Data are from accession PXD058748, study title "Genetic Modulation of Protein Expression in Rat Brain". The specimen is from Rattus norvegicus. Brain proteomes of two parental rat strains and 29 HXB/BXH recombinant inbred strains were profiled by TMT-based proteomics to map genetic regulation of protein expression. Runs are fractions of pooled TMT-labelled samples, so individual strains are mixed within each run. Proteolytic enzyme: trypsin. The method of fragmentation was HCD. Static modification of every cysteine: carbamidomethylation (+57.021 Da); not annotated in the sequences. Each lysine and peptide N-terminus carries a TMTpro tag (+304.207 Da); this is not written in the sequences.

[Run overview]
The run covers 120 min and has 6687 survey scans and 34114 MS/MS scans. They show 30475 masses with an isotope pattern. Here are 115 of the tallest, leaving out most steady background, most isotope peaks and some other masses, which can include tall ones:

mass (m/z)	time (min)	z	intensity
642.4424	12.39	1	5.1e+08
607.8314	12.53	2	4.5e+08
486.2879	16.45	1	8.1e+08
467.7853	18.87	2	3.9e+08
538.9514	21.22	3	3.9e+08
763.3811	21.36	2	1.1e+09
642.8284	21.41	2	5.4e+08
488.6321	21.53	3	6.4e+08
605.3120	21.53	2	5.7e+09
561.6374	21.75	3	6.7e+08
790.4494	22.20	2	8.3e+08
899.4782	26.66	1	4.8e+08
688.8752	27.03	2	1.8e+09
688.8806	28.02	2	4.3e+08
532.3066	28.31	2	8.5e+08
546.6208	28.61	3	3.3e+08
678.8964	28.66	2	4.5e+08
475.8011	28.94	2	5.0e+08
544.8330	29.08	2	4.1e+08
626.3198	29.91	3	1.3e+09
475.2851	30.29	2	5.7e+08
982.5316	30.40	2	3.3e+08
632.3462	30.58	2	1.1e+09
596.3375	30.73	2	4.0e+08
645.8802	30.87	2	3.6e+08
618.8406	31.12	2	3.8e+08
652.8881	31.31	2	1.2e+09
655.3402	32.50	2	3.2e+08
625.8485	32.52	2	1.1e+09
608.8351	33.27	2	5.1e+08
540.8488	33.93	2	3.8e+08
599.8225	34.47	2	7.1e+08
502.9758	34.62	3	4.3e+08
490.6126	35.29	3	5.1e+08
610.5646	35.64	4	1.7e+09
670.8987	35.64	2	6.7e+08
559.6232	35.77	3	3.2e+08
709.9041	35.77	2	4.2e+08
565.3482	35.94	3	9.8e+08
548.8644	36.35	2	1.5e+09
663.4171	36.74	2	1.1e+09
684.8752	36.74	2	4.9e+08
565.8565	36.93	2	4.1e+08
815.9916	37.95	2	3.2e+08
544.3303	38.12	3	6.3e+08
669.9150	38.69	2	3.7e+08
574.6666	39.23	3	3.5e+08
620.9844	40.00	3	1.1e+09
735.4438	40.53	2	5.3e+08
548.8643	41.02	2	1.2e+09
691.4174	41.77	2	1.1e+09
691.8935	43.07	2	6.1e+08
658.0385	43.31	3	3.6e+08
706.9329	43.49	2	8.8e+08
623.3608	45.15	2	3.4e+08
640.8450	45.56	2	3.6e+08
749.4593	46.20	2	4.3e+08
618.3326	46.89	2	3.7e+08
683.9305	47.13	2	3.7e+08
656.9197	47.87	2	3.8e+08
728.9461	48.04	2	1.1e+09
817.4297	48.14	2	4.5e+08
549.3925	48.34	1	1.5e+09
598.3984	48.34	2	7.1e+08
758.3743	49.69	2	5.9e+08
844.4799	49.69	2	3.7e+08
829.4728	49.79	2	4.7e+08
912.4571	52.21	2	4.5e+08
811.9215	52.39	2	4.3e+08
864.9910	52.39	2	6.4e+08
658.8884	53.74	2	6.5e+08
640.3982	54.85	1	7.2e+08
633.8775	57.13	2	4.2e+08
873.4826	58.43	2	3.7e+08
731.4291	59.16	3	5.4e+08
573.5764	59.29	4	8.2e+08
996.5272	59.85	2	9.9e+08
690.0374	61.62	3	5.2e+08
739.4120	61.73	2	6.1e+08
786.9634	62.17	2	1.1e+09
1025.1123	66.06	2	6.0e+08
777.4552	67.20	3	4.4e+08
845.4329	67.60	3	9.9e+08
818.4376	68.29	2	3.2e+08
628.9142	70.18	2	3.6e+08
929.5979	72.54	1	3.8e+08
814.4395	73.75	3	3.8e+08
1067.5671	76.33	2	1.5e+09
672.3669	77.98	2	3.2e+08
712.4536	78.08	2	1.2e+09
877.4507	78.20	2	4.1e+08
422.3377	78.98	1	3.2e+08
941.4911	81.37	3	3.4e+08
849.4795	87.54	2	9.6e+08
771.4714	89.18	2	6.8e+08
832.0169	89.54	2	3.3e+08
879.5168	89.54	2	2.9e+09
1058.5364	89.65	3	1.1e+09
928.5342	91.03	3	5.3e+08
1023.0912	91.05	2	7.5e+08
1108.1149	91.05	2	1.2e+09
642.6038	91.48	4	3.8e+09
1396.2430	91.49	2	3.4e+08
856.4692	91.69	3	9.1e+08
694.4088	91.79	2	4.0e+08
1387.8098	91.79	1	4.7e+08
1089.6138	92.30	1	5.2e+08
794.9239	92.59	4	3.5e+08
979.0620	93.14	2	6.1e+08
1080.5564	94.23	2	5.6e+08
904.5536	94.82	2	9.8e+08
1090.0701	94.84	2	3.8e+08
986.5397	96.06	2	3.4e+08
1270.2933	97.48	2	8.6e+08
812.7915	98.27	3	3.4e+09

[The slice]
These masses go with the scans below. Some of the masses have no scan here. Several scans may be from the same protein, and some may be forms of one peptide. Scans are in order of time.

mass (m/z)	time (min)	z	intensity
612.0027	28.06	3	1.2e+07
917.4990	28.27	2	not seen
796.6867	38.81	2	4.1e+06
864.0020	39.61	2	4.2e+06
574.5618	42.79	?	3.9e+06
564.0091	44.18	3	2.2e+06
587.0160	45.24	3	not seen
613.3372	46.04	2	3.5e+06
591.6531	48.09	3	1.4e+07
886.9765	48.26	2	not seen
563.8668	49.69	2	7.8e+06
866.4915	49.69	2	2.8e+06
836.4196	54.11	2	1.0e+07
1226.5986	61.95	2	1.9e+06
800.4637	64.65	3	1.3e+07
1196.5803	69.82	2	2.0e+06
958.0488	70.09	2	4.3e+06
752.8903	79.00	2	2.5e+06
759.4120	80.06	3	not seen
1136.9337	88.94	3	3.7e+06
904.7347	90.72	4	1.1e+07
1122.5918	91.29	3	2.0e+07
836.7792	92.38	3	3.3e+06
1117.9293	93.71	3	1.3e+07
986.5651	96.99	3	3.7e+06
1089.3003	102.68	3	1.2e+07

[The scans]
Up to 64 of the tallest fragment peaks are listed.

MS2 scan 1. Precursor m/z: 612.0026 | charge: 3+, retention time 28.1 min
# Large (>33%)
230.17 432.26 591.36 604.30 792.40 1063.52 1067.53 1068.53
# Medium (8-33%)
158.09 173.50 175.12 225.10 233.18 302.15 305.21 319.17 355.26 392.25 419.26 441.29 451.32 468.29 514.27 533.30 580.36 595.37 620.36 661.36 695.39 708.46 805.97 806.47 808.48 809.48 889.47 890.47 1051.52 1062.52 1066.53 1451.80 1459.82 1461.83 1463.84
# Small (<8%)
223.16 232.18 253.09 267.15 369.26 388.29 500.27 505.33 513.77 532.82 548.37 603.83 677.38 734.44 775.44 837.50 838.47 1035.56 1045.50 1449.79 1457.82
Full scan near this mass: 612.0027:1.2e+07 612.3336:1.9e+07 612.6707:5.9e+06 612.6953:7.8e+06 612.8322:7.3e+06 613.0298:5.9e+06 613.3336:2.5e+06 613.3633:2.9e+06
Shortlist:
* NNQIDHIDEK (90%)
Peak assignments: y1 (451.32) | y2 (580.36) | y3 (695.39) | y4 (808.48) | b1 (419.26) | b2 (533.30) | b3 (661.36) | b5 (889.47) | b6++ (513.77) | y3-H2O (677.38) | tag ion (305.21) | y4 isotope (809.48)

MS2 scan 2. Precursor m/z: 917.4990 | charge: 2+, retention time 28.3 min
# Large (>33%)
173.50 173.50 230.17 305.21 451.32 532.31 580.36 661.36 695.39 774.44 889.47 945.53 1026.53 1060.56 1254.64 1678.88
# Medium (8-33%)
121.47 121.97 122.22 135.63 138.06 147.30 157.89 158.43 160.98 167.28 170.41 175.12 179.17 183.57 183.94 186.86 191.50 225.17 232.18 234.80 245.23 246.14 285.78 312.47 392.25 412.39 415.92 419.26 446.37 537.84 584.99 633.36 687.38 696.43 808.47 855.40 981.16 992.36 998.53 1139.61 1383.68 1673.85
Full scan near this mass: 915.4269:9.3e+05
The same neutral mass as scan 1, at another charge and at about the same time. Shared peaks include scan 1's b1, b3, b5, y1, y2, y3 and y4.
Shortlist:
* NNQIDHIDEK (99%)
Peak assignments: y1 (451.32) | y2 (580.36) | y3 (695.39) | y4 (808.47) | y5 (945.53) | y6 (1060.56) | b1 (419.26) | b3 (661.36) | b4 (774.44) | b5 (889.47) | b6 (1026.53) | b7 (1139.61) | b8 (1254.64) | b9 (1383.68) | a3 (633.36) | a6 (998.53) | tag ion (305.21)

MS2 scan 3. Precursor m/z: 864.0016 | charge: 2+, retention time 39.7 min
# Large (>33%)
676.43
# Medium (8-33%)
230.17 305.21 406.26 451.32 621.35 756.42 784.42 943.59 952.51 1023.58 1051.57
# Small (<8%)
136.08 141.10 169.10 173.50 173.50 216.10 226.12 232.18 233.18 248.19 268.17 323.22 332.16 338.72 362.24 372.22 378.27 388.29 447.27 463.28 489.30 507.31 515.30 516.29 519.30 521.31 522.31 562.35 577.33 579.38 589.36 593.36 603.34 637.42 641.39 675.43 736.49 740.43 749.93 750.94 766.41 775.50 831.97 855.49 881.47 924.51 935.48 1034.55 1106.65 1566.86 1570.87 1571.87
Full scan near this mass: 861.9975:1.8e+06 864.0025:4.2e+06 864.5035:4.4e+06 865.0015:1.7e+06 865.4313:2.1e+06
Shortlist:
* TTNYPAVPQK (99%)
Peak assignments: y1 (451.32) | y2 (579.38) | y3 (676.43) | y4 (775.50) | y6 (943.59) | y7 (1106.65) | b1 (406.26) | b2 (507.31) | b3 (621.35) | b4 (784.42) | b5 (881.47) | b6 (952.51) | b7 (1051.57) | y2-NH3 (562.35) | b2-H2O (489.30) | b3-H2O (603.34) | b4-H2O (766.41) | b6-NH3 (935.48) | b7-NH3 (1034.55) | a1 (378.27) | a3 (593.36) | a4 (756.42) | a6 (924.51) | a7 (1023.58) | parent-NH3++ (855.49) | internal PA-CO (141.10) | internal PA (169.10) | internal TN (216.10) | internal PQ (226.12) | internal PAV (268.17) | internal YPA (332.16) | immonium Y (136.08) | tag ion (305.21)

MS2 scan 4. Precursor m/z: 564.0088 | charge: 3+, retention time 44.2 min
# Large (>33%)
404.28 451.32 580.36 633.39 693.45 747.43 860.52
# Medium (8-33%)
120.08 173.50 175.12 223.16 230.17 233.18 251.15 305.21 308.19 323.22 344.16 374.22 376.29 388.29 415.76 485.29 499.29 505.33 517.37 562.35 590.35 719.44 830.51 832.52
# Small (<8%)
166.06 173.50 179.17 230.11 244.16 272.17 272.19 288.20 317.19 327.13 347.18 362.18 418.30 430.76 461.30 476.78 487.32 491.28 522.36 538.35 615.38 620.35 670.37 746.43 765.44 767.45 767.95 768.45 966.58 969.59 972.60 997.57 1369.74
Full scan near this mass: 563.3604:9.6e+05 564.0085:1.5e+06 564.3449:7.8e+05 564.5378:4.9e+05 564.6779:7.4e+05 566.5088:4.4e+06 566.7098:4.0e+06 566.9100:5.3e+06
Shortlist:
* VTQNIHIEK (99%)
Peak assignments: y1 (451.32) | y2 (580.36) | y3 (693.45) | y4 (830.51) | y4++ (415.76) | b1 (404.28) | b2 (505.33) | b3 (633.39) | b4 (747.43) | b5 (860.52) | b6 (997.57) | b6++ (499.29) | b8++ (620.35) | y2-H2O (562.35) | b2-H2O (487.32) | b3-H2O (615.38) | a1 (376.29) | a4 (719.44) | a5 (832.52) | internal IH-CO (223.16) | internal TQ (230.11) | internal IH (251.15) | internal TQN (344.16) | tag ion (305.21)

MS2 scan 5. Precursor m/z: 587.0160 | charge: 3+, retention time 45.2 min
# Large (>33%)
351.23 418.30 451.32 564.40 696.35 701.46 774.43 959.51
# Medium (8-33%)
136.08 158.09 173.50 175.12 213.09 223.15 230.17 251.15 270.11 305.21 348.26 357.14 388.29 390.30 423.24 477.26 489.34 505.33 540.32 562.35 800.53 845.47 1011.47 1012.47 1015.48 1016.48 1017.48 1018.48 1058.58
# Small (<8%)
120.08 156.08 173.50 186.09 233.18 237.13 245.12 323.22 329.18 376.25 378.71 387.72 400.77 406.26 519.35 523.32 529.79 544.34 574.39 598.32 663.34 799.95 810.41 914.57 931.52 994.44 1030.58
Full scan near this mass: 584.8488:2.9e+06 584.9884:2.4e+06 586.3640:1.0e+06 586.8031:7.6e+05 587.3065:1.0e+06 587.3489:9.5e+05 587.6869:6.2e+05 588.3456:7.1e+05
Shortlist:
* ISGPDANVHLK (99%)
Peak assignments: y1 (451.32) | y2 (564.40) | y3 (701.46) | y3++ (351.23) | y4 (800.53) | y4++ (400.77) | y5 (914.57) | b1 (418.30) | b2 (505.33) | b3 (562.35) | b5 (774.43) | b6 (845.47) | b7 (959.51) | b8 (1058.58) | b9++ (598.32) | b3-H2O (544.34) | a1 (390.30) | a7 (931.52) | a8 (1030.58) | internal AN-CO (158.09) | internal AN (186.09) | internal PD (213.09) | internal HL-CO (223.15) | internal VH (237.13) | internal HL (251.15) | internal GPD (270.11) | internal SGPD (357.14) | tag ion (305.21)

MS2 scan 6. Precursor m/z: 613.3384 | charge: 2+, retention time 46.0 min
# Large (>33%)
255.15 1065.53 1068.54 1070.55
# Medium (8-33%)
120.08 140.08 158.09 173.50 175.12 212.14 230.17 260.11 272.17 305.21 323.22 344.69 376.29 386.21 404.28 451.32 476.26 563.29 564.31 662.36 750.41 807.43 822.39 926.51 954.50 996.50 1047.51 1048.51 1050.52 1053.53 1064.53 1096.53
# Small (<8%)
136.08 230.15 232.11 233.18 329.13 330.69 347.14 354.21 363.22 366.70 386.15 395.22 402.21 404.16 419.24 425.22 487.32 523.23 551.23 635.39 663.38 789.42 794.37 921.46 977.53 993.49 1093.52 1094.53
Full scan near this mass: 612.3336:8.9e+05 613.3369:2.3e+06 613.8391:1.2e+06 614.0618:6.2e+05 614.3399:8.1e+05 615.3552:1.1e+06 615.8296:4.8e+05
Shortlist:
* VCVSGFPR (99%)
Peak assignments: y1 (175.12) | y2 (272.17) | y3 (419.24) | y4 (476.26) | y5 (563.29) | y6 (662.36) | y7 (822.39) | b1 (404.28) | b2 (564.31) | b3 (663.38) | b4 (750.41) | b5 (807.43) | b6 (954.50) | y1-NH3 (158.09) | y2-NH3 (255.15) | y3-NH3 (402.21) | b5-H2O (789.42) | a1 (376.29) | a3 (635.39) | a6 (926.51) | internal CVS-H2O (329.13) | internal CVS (347.14) | internal CVSG (404.16) | immonium F (120.08) | tag ion (305.21)

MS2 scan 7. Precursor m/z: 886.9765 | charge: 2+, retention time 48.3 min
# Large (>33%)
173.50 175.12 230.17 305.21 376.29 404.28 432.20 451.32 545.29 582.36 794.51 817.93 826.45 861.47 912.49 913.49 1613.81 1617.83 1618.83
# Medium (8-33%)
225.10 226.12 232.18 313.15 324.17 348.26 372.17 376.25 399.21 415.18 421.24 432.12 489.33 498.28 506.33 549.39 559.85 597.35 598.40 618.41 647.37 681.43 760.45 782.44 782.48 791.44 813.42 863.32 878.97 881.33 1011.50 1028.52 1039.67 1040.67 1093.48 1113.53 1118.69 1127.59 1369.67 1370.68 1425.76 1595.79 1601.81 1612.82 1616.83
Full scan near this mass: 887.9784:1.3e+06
Shortlist:
* VNEVDVSEVVHSR (99%)
Peak assignments: y1 (175.12) | y3 (399.21) | y4 (498.28) | y5 (597.35) | y7 (813.42) | y8 (912.49) | y12 (1369.67) | b1 (404.28) | b3 (647.37) | b5 (861.47) | a1 (376.29) | tag ion (305.21) | y12 isotope (1370.68)

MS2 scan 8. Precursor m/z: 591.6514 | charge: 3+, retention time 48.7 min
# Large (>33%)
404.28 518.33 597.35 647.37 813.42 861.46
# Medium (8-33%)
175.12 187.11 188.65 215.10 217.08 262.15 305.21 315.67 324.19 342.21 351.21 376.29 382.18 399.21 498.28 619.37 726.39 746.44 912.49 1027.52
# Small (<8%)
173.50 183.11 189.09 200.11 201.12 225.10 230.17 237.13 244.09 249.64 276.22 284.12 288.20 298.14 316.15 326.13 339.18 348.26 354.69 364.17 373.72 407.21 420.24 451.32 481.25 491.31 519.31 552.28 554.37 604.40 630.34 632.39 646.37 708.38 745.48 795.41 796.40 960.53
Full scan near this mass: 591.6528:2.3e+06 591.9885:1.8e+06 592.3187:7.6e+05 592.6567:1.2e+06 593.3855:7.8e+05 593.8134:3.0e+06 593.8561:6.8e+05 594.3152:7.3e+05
The same neutral mass as scan 7, at another charge and at about the same time. The peaks in common include that scan's b3, b5, y1, y3, y4, y5, y7 and y8.
Shortlist:
* VNEVDVSEVVHSR (99%)
Peak assignments: y1 (175.12) | y2 (262.15) | y3 (399.21) | y3++ (200.11) | y4 (498.28) | y4++ (249.64) | y5 (597.35) | y6 (726.39) | y7 (813.42) | y7++ (407.21) | y8 (912.49) | y9 (1027.52) | b1 (404.28) | b2 (518.33) | b3 (647.37) | b4 (746.44) | b5 (861.46) | b6 (960.53) | y3-NH3 (382.18) | y4-NH3 (481.25) | y6-H2O (708.38) | y6-H2O++ (354.69) | y7-H2O (795.41) | y7-NH3 (796.40) | b3-NH3 (630.34) | a1 (376.29) | a3 (619.37) | internal VS (187.11) | internal SE-CO (189.09) | internal VD (215.10) | internal SE (217.08) | internal HS (225.10) | internal VH (237.13) | internal NE (244.09) | internal VSE-H2O (298.14) | internal VSE (316.15) | tag ion (305.21)

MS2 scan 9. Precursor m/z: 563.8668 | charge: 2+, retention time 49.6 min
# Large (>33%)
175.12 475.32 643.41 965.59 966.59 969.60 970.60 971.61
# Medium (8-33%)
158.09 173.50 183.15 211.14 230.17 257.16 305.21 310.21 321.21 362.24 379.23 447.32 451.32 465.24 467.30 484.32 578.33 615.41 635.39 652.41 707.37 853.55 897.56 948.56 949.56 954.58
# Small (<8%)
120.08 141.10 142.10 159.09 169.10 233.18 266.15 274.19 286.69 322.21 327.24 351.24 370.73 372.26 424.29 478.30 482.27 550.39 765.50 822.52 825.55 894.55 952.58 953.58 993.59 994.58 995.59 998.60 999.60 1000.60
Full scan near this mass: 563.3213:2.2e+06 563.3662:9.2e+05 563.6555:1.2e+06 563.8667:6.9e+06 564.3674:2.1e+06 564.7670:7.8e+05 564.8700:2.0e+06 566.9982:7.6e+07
Shortlist:
* GLPAPIVR (98%)
Peak assignments: y1 (175.12) | y2 (274.19) | y4 (484.32) | y6 (652.41) | y7 (765.50) | b1 (362.24) | b2 (475.32) | b4 (643.41) | b6 (853.55) | y1-NH3 (158.09) | y2-NH3 (257.16) | y4-NH3 (467.30) | y6-NH3 (635.39) | a2 (447.32) | a4 (615.41) | a6 (825.55) | internal PAP (266.15) | internal PIV (310.21) | internal LPAP (379.23) | internal PAPIV (478.30) | tag ion (305.21)

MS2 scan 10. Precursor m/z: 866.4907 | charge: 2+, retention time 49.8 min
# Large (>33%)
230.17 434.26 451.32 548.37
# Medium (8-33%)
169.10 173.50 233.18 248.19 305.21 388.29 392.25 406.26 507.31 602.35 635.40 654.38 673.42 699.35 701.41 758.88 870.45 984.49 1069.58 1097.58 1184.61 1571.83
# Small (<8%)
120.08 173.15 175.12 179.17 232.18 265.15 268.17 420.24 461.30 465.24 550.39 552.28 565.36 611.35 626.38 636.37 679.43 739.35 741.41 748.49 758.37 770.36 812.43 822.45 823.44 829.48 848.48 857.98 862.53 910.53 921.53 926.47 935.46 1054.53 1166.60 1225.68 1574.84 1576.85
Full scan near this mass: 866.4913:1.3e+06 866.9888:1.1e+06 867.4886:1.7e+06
Shortlist:
* TTFSENLSPK (99%)
Peak assignments: y1 (451.32) | y2 (548.37) | y3 (635.40) | y4 (748.49) | y5 (862.53) | y8 (1225.68) | b1 (406.26) | b2 (507.31) | b3 (654.38) | b4 (741.41) | b5 (870.45) | b6 (984.49) | b7 (1097.58) | b8 (1184.61) | b3-H2O (636.37) | b8-H2O (1166.60) | a3 (626.38) | a7 (1069.58) | parent-NH3++ (857.98) | immonium F (120.08) | tag ion (305.21)

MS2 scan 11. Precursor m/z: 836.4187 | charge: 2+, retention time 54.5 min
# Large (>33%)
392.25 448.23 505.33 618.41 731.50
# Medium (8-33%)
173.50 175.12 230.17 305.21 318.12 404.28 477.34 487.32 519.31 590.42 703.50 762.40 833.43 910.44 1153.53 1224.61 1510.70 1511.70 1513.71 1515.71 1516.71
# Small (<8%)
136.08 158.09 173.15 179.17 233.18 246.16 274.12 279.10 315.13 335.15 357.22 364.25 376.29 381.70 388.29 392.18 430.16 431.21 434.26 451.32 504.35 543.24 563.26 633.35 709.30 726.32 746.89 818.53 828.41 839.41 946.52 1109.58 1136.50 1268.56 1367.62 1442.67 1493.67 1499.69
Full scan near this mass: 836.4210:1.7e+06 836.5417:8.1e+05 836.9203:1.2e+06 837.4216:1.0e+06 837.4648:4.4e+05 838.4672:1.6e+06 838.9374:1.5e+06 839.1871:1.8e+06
Shortlist:
* VDNEAIYDICR (99%)
Peak assignments: y1 (175.12) | y2 (335.15) | y3 (448.23) | y4 (563.26) | y5 (726.32) | y6 (839.41) | y7 (910.44) | y9 (1153.53) | y10 (1268.56) | b1 (404.28) | b2 (519.31) | b3 (633.35) | b4 (762.40) | b5 (833.43) | b6 (946.52) | b7 (1109.58) | b8 (1224.61) | y1-NH3 (158.09) | y2-NH3 (318.12) | y3-NH3 (431.21) | y5-NH3 (709.30) | y9-NH3 (1136.50) | a1 (376.29) | internal NEA (315.13) | internal IYD (392.18) | internal DNEA (430.16) | immonium Y (136.08) | tag ion (305.21)

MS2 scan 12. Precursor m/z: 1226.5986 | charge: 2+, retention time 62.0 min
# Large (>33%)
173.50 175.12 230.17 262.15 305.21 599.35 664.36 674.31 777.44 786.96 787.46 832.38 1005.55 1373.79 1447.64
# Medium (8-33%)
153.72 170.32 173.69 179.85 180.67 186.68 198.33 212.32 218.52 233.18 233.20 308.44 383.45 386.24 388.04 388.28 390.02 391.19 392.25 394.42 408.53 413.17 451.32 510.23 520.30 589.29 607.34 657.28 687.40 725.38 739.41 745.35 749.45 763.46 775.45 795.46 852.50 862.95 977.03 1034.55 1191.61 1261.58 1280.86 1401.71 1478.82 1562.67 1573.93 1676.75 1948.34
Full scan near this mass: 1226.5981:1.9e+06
Shortlist:
* SQSGILDGEAATWSAPGEESR (99%)
Peak assignments: y1 (175.12) | y2 (262.15) | y3 (391.19) | y6 (674.31) | y7 (745.35) | y8 (832.38) | y12 (1261.58) | y14 (1447.64) | y15 (1562.67) | b1 (392.25) | b2 (520.30) | b3 (607.34) | b4 (664.36) | b5 (777.44) | b7 (1005.55) | b9 (1191.61) | y6-NH3 (657.28) | a5 (749.45) | internal PGEE (413.17) | tag ion (305.21)

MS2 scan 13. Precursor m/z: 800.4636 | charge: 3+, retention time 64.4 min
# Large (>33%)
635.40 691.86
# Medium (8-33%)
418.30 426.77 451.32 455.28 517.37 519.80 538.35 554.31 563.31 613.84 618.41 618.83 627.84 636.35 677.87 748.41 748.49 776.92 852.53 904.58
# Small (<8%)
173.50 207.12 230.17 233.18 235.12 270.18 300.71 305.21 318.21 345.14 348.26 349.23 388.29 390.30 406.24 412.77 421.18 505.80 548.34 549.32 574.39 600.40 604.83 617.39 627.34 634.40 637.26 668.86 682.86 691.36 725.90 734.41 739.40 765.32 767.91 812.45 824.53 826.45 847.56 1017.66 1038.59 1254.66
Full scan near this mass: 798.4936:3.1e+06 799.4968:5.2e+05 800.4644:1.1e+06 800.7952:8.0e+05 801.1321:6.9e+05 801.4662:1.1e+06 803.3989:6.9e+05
Shortlist:
* LVTPHGESEQIGVIPSK (99%)
Peak assignments: y1 (451.32) | y2 (538.35) | y3 (635.40) | y3++ (318.21) | y4 (748.49) | y5 (847.56) | y6 (904.58) | y7 (1017.66) | b1 (418.30) | b2 (517.37) | b3 (618.41) | b5 (852.53) | b5++ (426.77) | b6++ (455.28) | b7 (1038.59) | b7++ (519.80) | b8++ (563.31) | b9 (1254.66) | b9++ (627.84) | b10++ (691.86) | b11++ (748.41) | b12++ (776.92) | b13++ (826.45) | y3-H2O (617.39) | b3-H2O (600.40) | b8-H2O++ (554.31) | b9-H2O++ (618.83) | b10-H2O++ (682.86) | b11-H2O++ (739.40) | b12-H2O++ (767.91) | a1 (390.30) | a5 (824.53) | internal PH-CO (207.12) | internal PH (235.12) | internal IGV (270.18) | internal SEQ (345.14) | internal PHGE (421.18) | internal PHGESE (637.26) | tag ion (305.21)

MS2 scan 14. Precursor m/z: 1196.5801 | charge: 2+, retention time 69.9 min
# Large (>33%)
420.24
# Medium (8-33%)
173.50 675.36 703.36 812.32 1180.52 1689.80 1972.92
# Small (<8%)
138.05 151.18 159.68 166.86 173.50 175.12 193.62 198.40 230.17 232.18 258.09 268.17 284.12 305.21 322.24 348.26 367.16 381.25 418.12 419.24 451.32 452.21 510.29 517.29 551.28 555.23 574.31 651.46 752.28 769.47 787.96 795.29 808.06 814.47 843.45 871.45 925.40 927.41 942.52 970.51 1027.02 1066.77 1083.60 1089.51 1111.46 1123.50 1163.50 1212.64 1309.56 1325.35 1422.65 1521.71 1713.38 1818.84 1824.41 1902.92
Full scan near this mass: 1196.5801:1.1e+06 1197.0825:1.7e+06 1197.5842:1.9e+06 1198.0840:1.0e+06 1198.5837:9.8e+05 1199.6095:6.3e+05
Shortlist:
* DPGEPAVLEGPTLPCCYGR (99%)
Peak assignments: y1 (175.12) | y4 (555.23) | y6 (812.32) | y7 (925.40) | y9 (1123.50) | y10 (1180.52) | y11 (1309.56) | y12 (1422.65) | y13 (1521.71) | y15 (1689.80) | y16 (1818.84) | y18 (1972.92) | b1 (420.24) | b2 (517.29) | b3 (574.31) | b4 (703.36) | b6 (871.45) | b7 (970.51) | b8 (1083.60) | b9 (1212.64) | y6-NH3 (795.29) | y10-NH3 (1163.50) | a4 (675.36) | a6 (843.45) | a7 (942.52) | internal PC (258.09) | internal PAV (268.17) | internal PGE (284.12) | internal PAVL (381.25) | internal PCC (418.12) | internal PGEPA (452.21) | internal PAVLE (510.29) | internal PGEPAV (551.28) | tag ion (305.21)

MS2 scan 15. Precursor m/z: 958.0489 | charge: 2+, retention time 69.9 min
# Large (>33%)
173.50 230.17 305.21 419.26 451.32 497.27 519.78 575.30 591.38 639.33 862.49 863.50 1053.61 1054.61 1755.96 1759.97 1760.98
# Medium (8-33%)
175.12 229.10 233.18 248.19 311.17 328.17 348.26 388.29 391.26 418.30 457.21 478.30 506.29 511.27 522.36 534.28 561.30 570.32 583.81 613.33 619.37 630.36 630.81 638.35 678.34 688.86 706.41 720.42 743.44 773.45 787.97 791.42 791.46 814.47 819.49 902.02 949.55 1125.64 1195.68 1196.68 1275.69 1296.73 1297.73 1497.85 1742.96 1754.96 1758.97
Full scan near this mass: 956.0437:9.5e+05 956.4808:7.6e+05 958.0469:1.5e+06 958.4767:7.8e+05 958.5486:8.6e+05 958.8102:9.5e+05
Shortlist:
* NSLTAAPVNLPGTSLR (99%)
Peak assignments: y1 (175.12) | y6 (630.36) | y7 (743.44) | y10 (1053.61) | y12 (1195.68) | y13 (1296.73) | b1 (419.26) | b2 (506.29) | b3 (619.37) | b4 (720.42) | b5 (791.46) | b6 (862.49) | y6-NH3 (613.33) | b5-H2O (773.45) | a1 (391.26) | a2 (478.30) | a3 (591.38) | parent-NH3++ (949.55) | internal PVN (311.17) | tag ion (305.21) | b6 isotope (863.50) | y12 isotope (1196.68)

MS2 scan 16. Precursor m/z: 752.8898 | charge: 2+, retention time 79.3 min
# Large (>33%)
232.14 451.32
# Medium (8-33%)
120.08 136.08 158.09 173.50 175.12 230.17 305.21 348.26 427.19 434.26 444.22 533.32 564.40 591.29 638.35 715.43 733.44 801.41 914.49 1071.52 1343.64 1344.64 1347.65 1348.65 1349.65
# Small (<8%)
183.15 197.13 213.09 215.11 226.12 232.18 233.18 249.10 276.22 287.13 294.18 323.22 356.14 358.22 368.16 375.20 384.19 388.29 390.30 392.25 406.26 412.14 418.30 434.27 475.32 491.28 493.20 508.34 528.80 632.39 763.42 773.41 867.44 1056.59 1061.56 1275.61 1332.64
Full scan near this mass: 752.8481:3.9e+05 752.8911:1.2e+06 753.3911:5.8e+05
Shortlist:
* EGFYLFPDGR (99%)
Peak assignments: y1 (175.12) | y2 (232.14) | y4 (444.22) | y5 (591.29) | y7 (867.44) | y9 (1071.52) | b1 (434.26) | b2 (491.28) | b3 (638.35) | b4 (801.41) | b5 (914.49) | b6 (1061.56) | y1-NH3 (158.09) | y2-NH3 (215.11) | y4-NH3 (427.19) | a1 (406.26) | a4 (773.41) | internal PD (213.09) | internal GFY (368.16) | immonium F (120.08) | immonium Y (136.08) | tag ion (305.21)

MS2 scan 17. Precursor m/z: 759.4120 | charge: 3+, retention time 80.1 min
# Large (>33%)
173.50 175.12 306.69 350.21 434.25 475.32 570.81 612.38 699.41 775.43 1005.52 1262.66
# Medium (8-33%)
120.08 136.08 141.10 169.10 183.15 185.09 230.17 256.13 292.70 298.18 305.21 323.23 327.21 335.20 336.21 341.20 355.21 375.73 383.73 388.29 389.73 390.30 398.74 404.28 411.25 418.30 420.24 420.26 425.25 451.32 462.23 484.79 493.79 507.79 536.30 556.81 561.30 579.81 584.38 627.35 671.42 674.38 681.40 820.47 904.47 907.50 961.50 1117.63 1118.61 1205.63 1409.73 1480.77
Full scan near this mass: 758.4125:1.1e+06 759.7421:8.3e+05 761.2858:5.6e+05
Shortlist:
* LGHSPAFGSITETIVTGER (99%)
Peak assignments: y1 (175.12) | y4 (462.23) | y5 (561.30) | y6 (674.38) | y7 (775.43) | y8 (904.47) | y9 (1005.52) | y10 (1118.61) | y11 (1205.63) | y12 (1262.66) | y13 (1409.73) | y14 (1480.77) | b1 (418.30) | b2 (475.32) | b3 (612.38) | b3++ (306.69) | b4 (699.41) | b4++ (350.21) | b5++ (398.74) | b6++ (434.25) | b7++ (507.79) | b8++ (536.30) | b9++ (579.81) | b4-H2O (681.40) | b4-H2O++ (341.20) | b5-H2O++ (389.73) | b6-H2O++ (425.25) | b9-H2O++ (570.81) | b10-H2O++ (627.35) | a1 (390.30) | a3 (584.38) | a4 (671.42) | internal PA-CO (141.10) | internal PA (169.10) | internal SP (185.09) | internal SPA (256.13) | immonium F (120.08) | tag ion (305.21)

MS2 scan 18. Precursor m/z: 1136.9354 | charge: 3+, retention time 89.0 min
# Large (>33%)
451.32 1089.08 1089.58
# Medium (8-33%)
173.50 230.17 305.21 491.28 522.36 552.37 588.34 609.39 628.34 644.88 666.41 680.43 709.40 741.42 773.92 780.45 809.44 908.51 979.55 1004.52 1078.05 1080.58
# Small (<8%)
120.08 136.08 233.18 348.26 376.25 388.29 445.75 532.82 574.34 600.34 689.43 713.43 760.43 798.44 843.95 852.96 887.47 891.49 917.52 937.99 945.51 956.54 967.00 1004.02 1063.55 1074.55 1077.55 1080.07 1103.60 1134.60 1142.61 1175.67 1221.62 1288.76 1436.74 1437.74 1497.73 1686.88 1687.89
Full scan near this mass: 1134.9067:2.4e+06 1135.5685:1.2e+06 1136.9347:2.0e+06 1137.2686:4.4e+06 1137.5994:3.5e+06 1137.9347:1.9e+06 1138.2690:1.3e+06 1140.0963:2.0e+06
Shortlist:
* RVESISAQLEEASSTGGFLYAQNNTK (98%)
Peak assignments: y1 (451.32) | y2 (552.37) | y3 (666.41) | y4 (780.45) | y5 (908.51) | y6 (979.55) | y7 (1142.61) | b3 (689.43) | b8 (1175.67) | b8++ (588.34) | b9 (1288.76) | b9++ (644.88) | b10++ (709.40) | b11++ (773.92) | b12++ (809.44) | b13++ (852.96) | b17++ (1004.02) | b18++ (1077.55) | y5-NH3 (891.49) | y5-H2O++ (445.75) | b13-H2O (1686.88) | b13-NH3 (1687.89) | b13-H2O++ (843.95) | b14-H2O++ (887.47) | b15-H2O++ (937.99) | b16-NH3++ (967.00) | immonium F (120.08) | immonium Y (136.08) | tag ion (305.21) | b17++ isotope (1004.52) | b18++ isotope (1078.05)

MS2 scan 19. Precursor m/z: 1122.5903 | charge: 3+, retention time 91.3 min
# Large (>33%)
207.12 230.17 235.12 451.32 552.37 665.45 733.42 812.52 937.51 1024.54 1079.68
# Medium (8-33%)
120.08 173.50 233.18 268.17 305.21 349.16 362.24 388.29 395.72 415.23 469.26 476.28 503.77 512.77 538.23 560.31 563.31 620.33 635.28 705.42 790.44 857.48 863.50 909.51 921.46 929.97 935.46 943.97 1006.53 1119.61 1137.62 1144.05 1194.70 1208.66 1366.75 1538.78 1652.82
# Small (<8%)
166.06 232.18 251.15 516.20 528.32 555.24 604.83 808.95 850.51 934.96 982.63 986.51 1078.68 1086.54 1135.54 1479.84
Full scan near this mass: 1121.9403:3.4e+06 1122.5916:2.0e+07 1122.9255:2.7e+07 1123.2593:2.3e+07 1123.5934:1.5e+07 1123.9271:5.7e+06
Shortlist:
* GNSGLGFSIAGGTDNPHIGDDPGIFITK (99%)
Peak assignments: y1 (451.32) | y2 (552.37) | y3 (665.45) | y4 (812.52) | y6 (982.63) | y7 (1079.68) | y8 (1194.70) | y10 (1366.75) | y11 (1479.84) | y12++ (808.95) | y13++ (857.48) | b1 (362.24) | b2 (476.28) | b3 (563.31) | b4 (620.33) | b5 (733.42) | b6 (790.44) | b7 (937.51) | b8 (1024.54) | b9 (1137.62) | b10 (1208.66) | b14 (1538.78) | b15 (1652.82) | b17++ (943.97) | b20++ (1086.54) | b21++ (1144.05) | b8-H2O (1006.53) | b9-H2O (1119.61) | b17-H2O++ (934.96) | b17-NH3++ (935.46) | b21-NH3++ (1135.54) | a5 (705.42) | a7 (909.51) | internal PH-CO (207.12) | internal PH (235.12) | internal HI (251.15) | internal PGI (268.17) | internal NPH (349.16) | internal PGIF (415.23) | internal PGIFI (528.32) | internal PHIGDD (635.28) | immonium F (120.08) | tag ion (305.21)

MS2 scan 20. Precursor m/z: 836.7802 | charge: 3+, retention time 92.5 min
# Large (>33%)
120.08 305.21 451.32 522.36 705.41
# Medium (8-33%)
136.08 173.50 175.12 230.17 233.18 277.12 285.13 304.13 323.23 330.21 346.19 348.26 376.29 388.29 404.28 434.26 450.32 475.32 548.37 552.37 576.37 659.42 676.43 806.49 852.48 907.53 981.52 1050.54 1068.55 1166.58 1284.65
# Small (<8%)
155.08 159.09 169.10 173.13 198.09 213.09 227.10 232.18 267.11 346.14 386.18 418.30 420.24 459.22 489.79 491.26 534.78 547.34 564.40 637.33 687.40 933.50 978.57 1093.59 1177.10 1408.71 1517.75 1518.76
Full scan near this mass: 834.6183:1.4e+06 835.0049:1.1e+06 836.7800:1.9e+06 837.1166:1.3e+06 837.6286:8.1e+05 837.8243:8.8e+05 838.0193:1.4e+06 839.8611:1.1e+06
Shortlist:
* VATEFESFSLDATFHAK (99%)
Peak assignments: y1 (451.32) | y2 (522.36) | y3 (659.42) | y3++ (330.21) | y4 (806.49) | y5 (907.53) | y6 (978.57) | y6++ (489.79) | y7 (1093.59) | b1 (404.28) | b2 (475.32) | b3 (576.37) | b4 (705.41) | b5 (852.48) | b6 (981.52) | b7 (1068.55) | b4-H2O (687.40) | b7-H2O (1050.54) | b9-H2O (1284.65) | a1 (376.29) | a3 (548.37) | internal EF (277.12) | internal FH (285.13) | internal TFH (386.18) | immonium F (120.08) | tag ion (305.21)

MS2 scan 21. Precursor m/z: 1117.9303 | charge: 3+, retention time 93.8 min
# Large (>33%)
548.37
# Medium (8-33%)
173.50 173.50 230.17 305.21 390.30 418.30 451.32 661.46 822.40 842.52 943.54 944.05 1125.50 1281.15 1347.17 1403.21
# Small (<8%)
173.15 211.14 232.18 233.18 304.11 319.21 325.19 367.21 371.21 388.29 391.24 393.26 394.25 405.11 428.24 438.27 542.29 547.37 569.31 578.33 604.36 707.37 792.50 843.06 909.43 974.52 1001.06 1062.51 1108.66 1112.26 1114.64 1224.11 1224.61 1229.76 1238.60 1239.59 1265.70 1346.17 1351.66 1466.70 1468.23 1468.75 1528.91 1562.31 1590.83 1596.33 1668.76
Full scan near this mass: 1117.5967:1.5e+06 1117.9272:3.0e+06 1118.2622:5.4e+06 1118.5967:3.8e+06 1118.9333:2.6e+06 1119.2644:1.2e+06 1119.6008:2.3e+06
Shortlist:
* ICEDSSELLDSDALNRPLNIMIPK (99%)
Peak assignments: y1 (451.32) | y2 (548.37) | y3 (661.46) | y4 (792.50) | y8 (1229.76) | y12++ (842.52) | y14++ (943.54) | y15++ (1001.06) | y20++ (1265.70) | b1 (418.30) | b2 (578.33) | b3 (707.37) | b4 (822.40) | b5 (909.43) | b7 (1125.50) | b8 (1238.60) | b9 (1351.66) | b10 (1466.70) | b12 (1668.76) | b19++ (1224.11) | b21++ (1346.17) | a1 (390.30) | parent-NH3+++ (1112.26) | internal PL (211.14) | internal SSE (304.11) | internal PLN (325.19) | internal CED (405.11) | internal PLNI (438.27) | internal PLNIM (569.31) | tag ion (305.21) | y14++ isotope (944.05) | b19++ isotope (1224.61) | b8 isotope (1239.59)

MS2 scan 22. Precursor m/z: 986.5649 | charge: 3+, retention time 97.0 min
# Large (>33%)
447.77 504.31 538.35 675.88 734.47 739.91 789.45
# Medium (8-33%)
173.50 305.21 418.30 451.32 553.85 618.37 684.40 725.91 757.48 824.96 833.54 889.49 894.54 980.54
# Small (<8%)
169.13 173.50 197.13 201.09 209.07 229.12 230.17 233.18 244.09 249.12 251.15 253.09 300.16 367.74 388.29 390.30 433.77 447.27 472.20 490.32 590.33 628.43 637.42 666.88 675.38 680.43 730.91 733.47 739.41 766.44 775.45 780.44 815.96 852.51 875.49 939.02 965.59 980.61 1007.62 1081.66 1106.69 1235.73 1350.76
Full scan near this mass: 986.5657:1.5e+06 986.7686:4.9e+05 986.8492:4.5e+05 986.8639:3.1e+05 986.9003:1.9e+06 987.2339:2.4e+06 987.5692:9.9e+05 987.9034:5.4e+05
Shortlist:
* LPLEHLVEDQVAEVTFVPVSK (99%)
Peak assignments: y1 (451.32) | y2 (538.35) | y3 (637.42) | y4 (734.47) | y4++ (367.74) | y5 (833.54) | y6 (980.61) | y7 (1081.66) | b1 (418.30) | b3 (628.43) | b4 (757.48) | b5 (894.54) | b5++ (447.77) | b6 (1007.62) | b6++ (504.31) | b7 (1106.69) | b7++ (553.85) | b8 (1235.73) | b8++ (618.37) | b9 (1350.76) | b9++ (675.88) | b10++ (739.91) | b11++ (789.45) | b12++ (824.96) | b13++ (889.49) | b14++ (939.02) | b9-H2O++ (666.88) | b10-H2O++ (730.91) | b11-H2O++ (780.44) | b12-H2O++ (815.96) | b15-H2O++ (980.54) | a1 (390.30) | internal VP-CO (169.13) | internal VP (197.13) | internal AE (201.09) | internal VE (229.12) | internal DQ (244.09) | internal TF (249.12) | internal HL (251.15) | internal VAE (300.16) | internal VEDQ (472.20) | internal PLEHL (590.33) | tag ion (305.21)

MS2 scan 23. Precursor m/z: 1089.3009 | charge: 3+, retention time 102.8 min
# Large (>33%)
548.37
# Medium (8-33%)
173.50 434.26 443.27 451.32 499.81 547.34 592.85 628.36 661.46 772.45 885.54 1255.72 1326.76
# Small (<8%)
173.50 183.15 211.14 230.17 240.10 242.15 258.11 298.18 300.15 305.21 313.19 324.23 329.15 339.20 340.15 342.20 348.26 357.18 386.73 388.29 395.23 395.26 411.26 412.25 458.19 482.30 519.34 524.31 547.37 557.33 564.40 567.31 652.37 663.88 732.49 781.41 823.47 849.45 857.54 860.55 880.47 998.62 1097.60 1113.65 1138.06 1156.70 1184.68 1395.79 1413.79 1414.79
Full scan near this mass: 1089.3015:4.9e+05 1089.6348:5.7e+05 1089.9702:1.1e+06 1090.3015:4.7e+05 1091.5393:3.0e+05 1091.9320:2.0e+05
Shortlist:
* EIPQLLDAAASPLIAEQEVLQALPK (99%)
Peak assignments: y1 (451.32) | y2 (548.37) | y3 (661.46) | y4 (732.49) | y5 (860.55) | b1 (434.26) | b2 (547.34) | b4 (772.45) | b5 (885.54) | b6 (998.62) | b7 (1113.65) | b8 (1184.68) | b9 (1255.72) | b10 (1326.76) | b11 (1413.79) | b11-H2O (1395.79) | a2 (519.34) | a5 (857.54) | a8 (1156.70) | internal IP-CO (183.15) | internal IP (211.14) | internal EQ-H2O (240.10) | internal QL (242.15) | internal EQ (258.11) | internal SPL (298.18) | internal LDA (300.15) | internal LQA (313.19) | internal PLI (324.23) | internal AEQ (329.15) | internal IPQ (339.20) | internal LLD (342.20) | internal QEV (357.18) | internal PLIA (395.26) | internal SPLI (411.26) | internal VLQA (412.25) | internal AEQE (458.19) | internal PLIAE (524.31) | internal PQLLD (567.31) | internal PLIAEQ (652.37) | tag ion (305.21) | b11 isotope (1414.79)

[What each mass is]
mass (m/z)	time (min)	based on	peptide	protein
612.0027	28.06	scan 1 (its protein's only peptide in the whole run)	NNQIDHIDEK	Lum (rests on one peptide)
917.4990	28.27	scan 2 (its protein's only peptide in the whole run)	NNQIDHIDEK	Lum (rests on one peptide)
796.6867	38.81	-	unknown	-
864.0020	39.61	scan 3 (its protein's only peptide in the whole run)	TTNYPAVPQK	Zc3h14 (rests on one peptide)
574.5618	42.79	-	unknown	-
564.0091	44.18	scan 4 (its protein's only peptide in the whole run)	VTQNIHIEK	Tiam1 (rests on one peptide)
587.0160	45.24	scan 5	ISGPDANVHLK	Ahnak
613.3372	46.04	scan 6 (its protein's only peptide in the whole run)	VCVSGFPR	Hycc2 (rests on one peptide)
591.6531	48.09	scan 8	VNEVDVSEVVHSR	Dlg3
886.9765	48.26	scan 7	VNEVDVSEVVHSR	Dlg3
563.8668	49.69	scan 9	GLPAPIVR	Bcam
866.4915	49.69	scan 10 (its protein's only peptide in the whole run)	TTFSENLSPK	Bltp1 (rests on one peptide)
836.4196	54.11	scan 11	VDNEAIYDICR	Tuba1a (or a close relative)
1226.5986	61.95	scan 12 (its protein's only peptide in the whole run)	SQSGILDGEAATWSAPGEESR	Tsc2 (rests on one peptide)
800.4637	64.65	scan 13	LVTPHGESEQIGVIPSK	Dlg3
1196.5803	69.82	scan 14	DPGEPAVLEGPTLPCCYGR	Bsn
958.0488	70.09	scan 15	NSLTAAPVNLPGTSLR	Flrt3
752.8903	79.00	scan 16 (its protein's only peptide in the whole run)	EGFYLFPDGR	Cbl (rests on one peptide)
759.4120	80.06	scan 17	LGHSPAFGSITETIVTGER	Flrt3
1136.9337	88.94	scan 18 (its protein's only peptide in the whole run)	RVESISAQLEEASSTGGFLYAQNNTK	Kcnip4 (rests on one peptide)
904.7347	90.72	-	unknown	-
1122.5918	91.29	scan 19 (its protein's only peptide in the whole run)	GNSGLGFSIAGGTDNPHIGDDPGIFITK	Dlg2 (rests on one peptide)
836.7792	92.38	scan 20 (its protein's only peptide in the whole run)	VATEFESFSLDATFHAK	Casp3 (rests on one peptide)
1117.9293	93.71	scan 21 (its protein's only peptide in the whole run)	ICEDSSELLDSDALNRPLNIMIPK	Tnpo2 (rests on one peptide)
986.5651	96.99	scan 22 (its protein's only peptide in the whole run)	LPLEHLVEDQVAEVTFVPVSK	Scly (rests on one peptide)
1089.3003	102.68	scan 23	EIPQLLDAAASPLIAEQEVLQALPK	Nceh1

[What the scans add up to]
- Scans 7, 8 and 13: 2 peptides of Disks large homolog 3 (Dlg3, Q62936). These scans cover residues 204-216 and 566-582 of its 849 residues.
- Scans 15 and 17: 2 peptides of Leucine-rich repeat transmembrane protein FLRT3 (Flrt3, B1H234). These scans cover residues 235-250 and 443-461 of its 649 residues.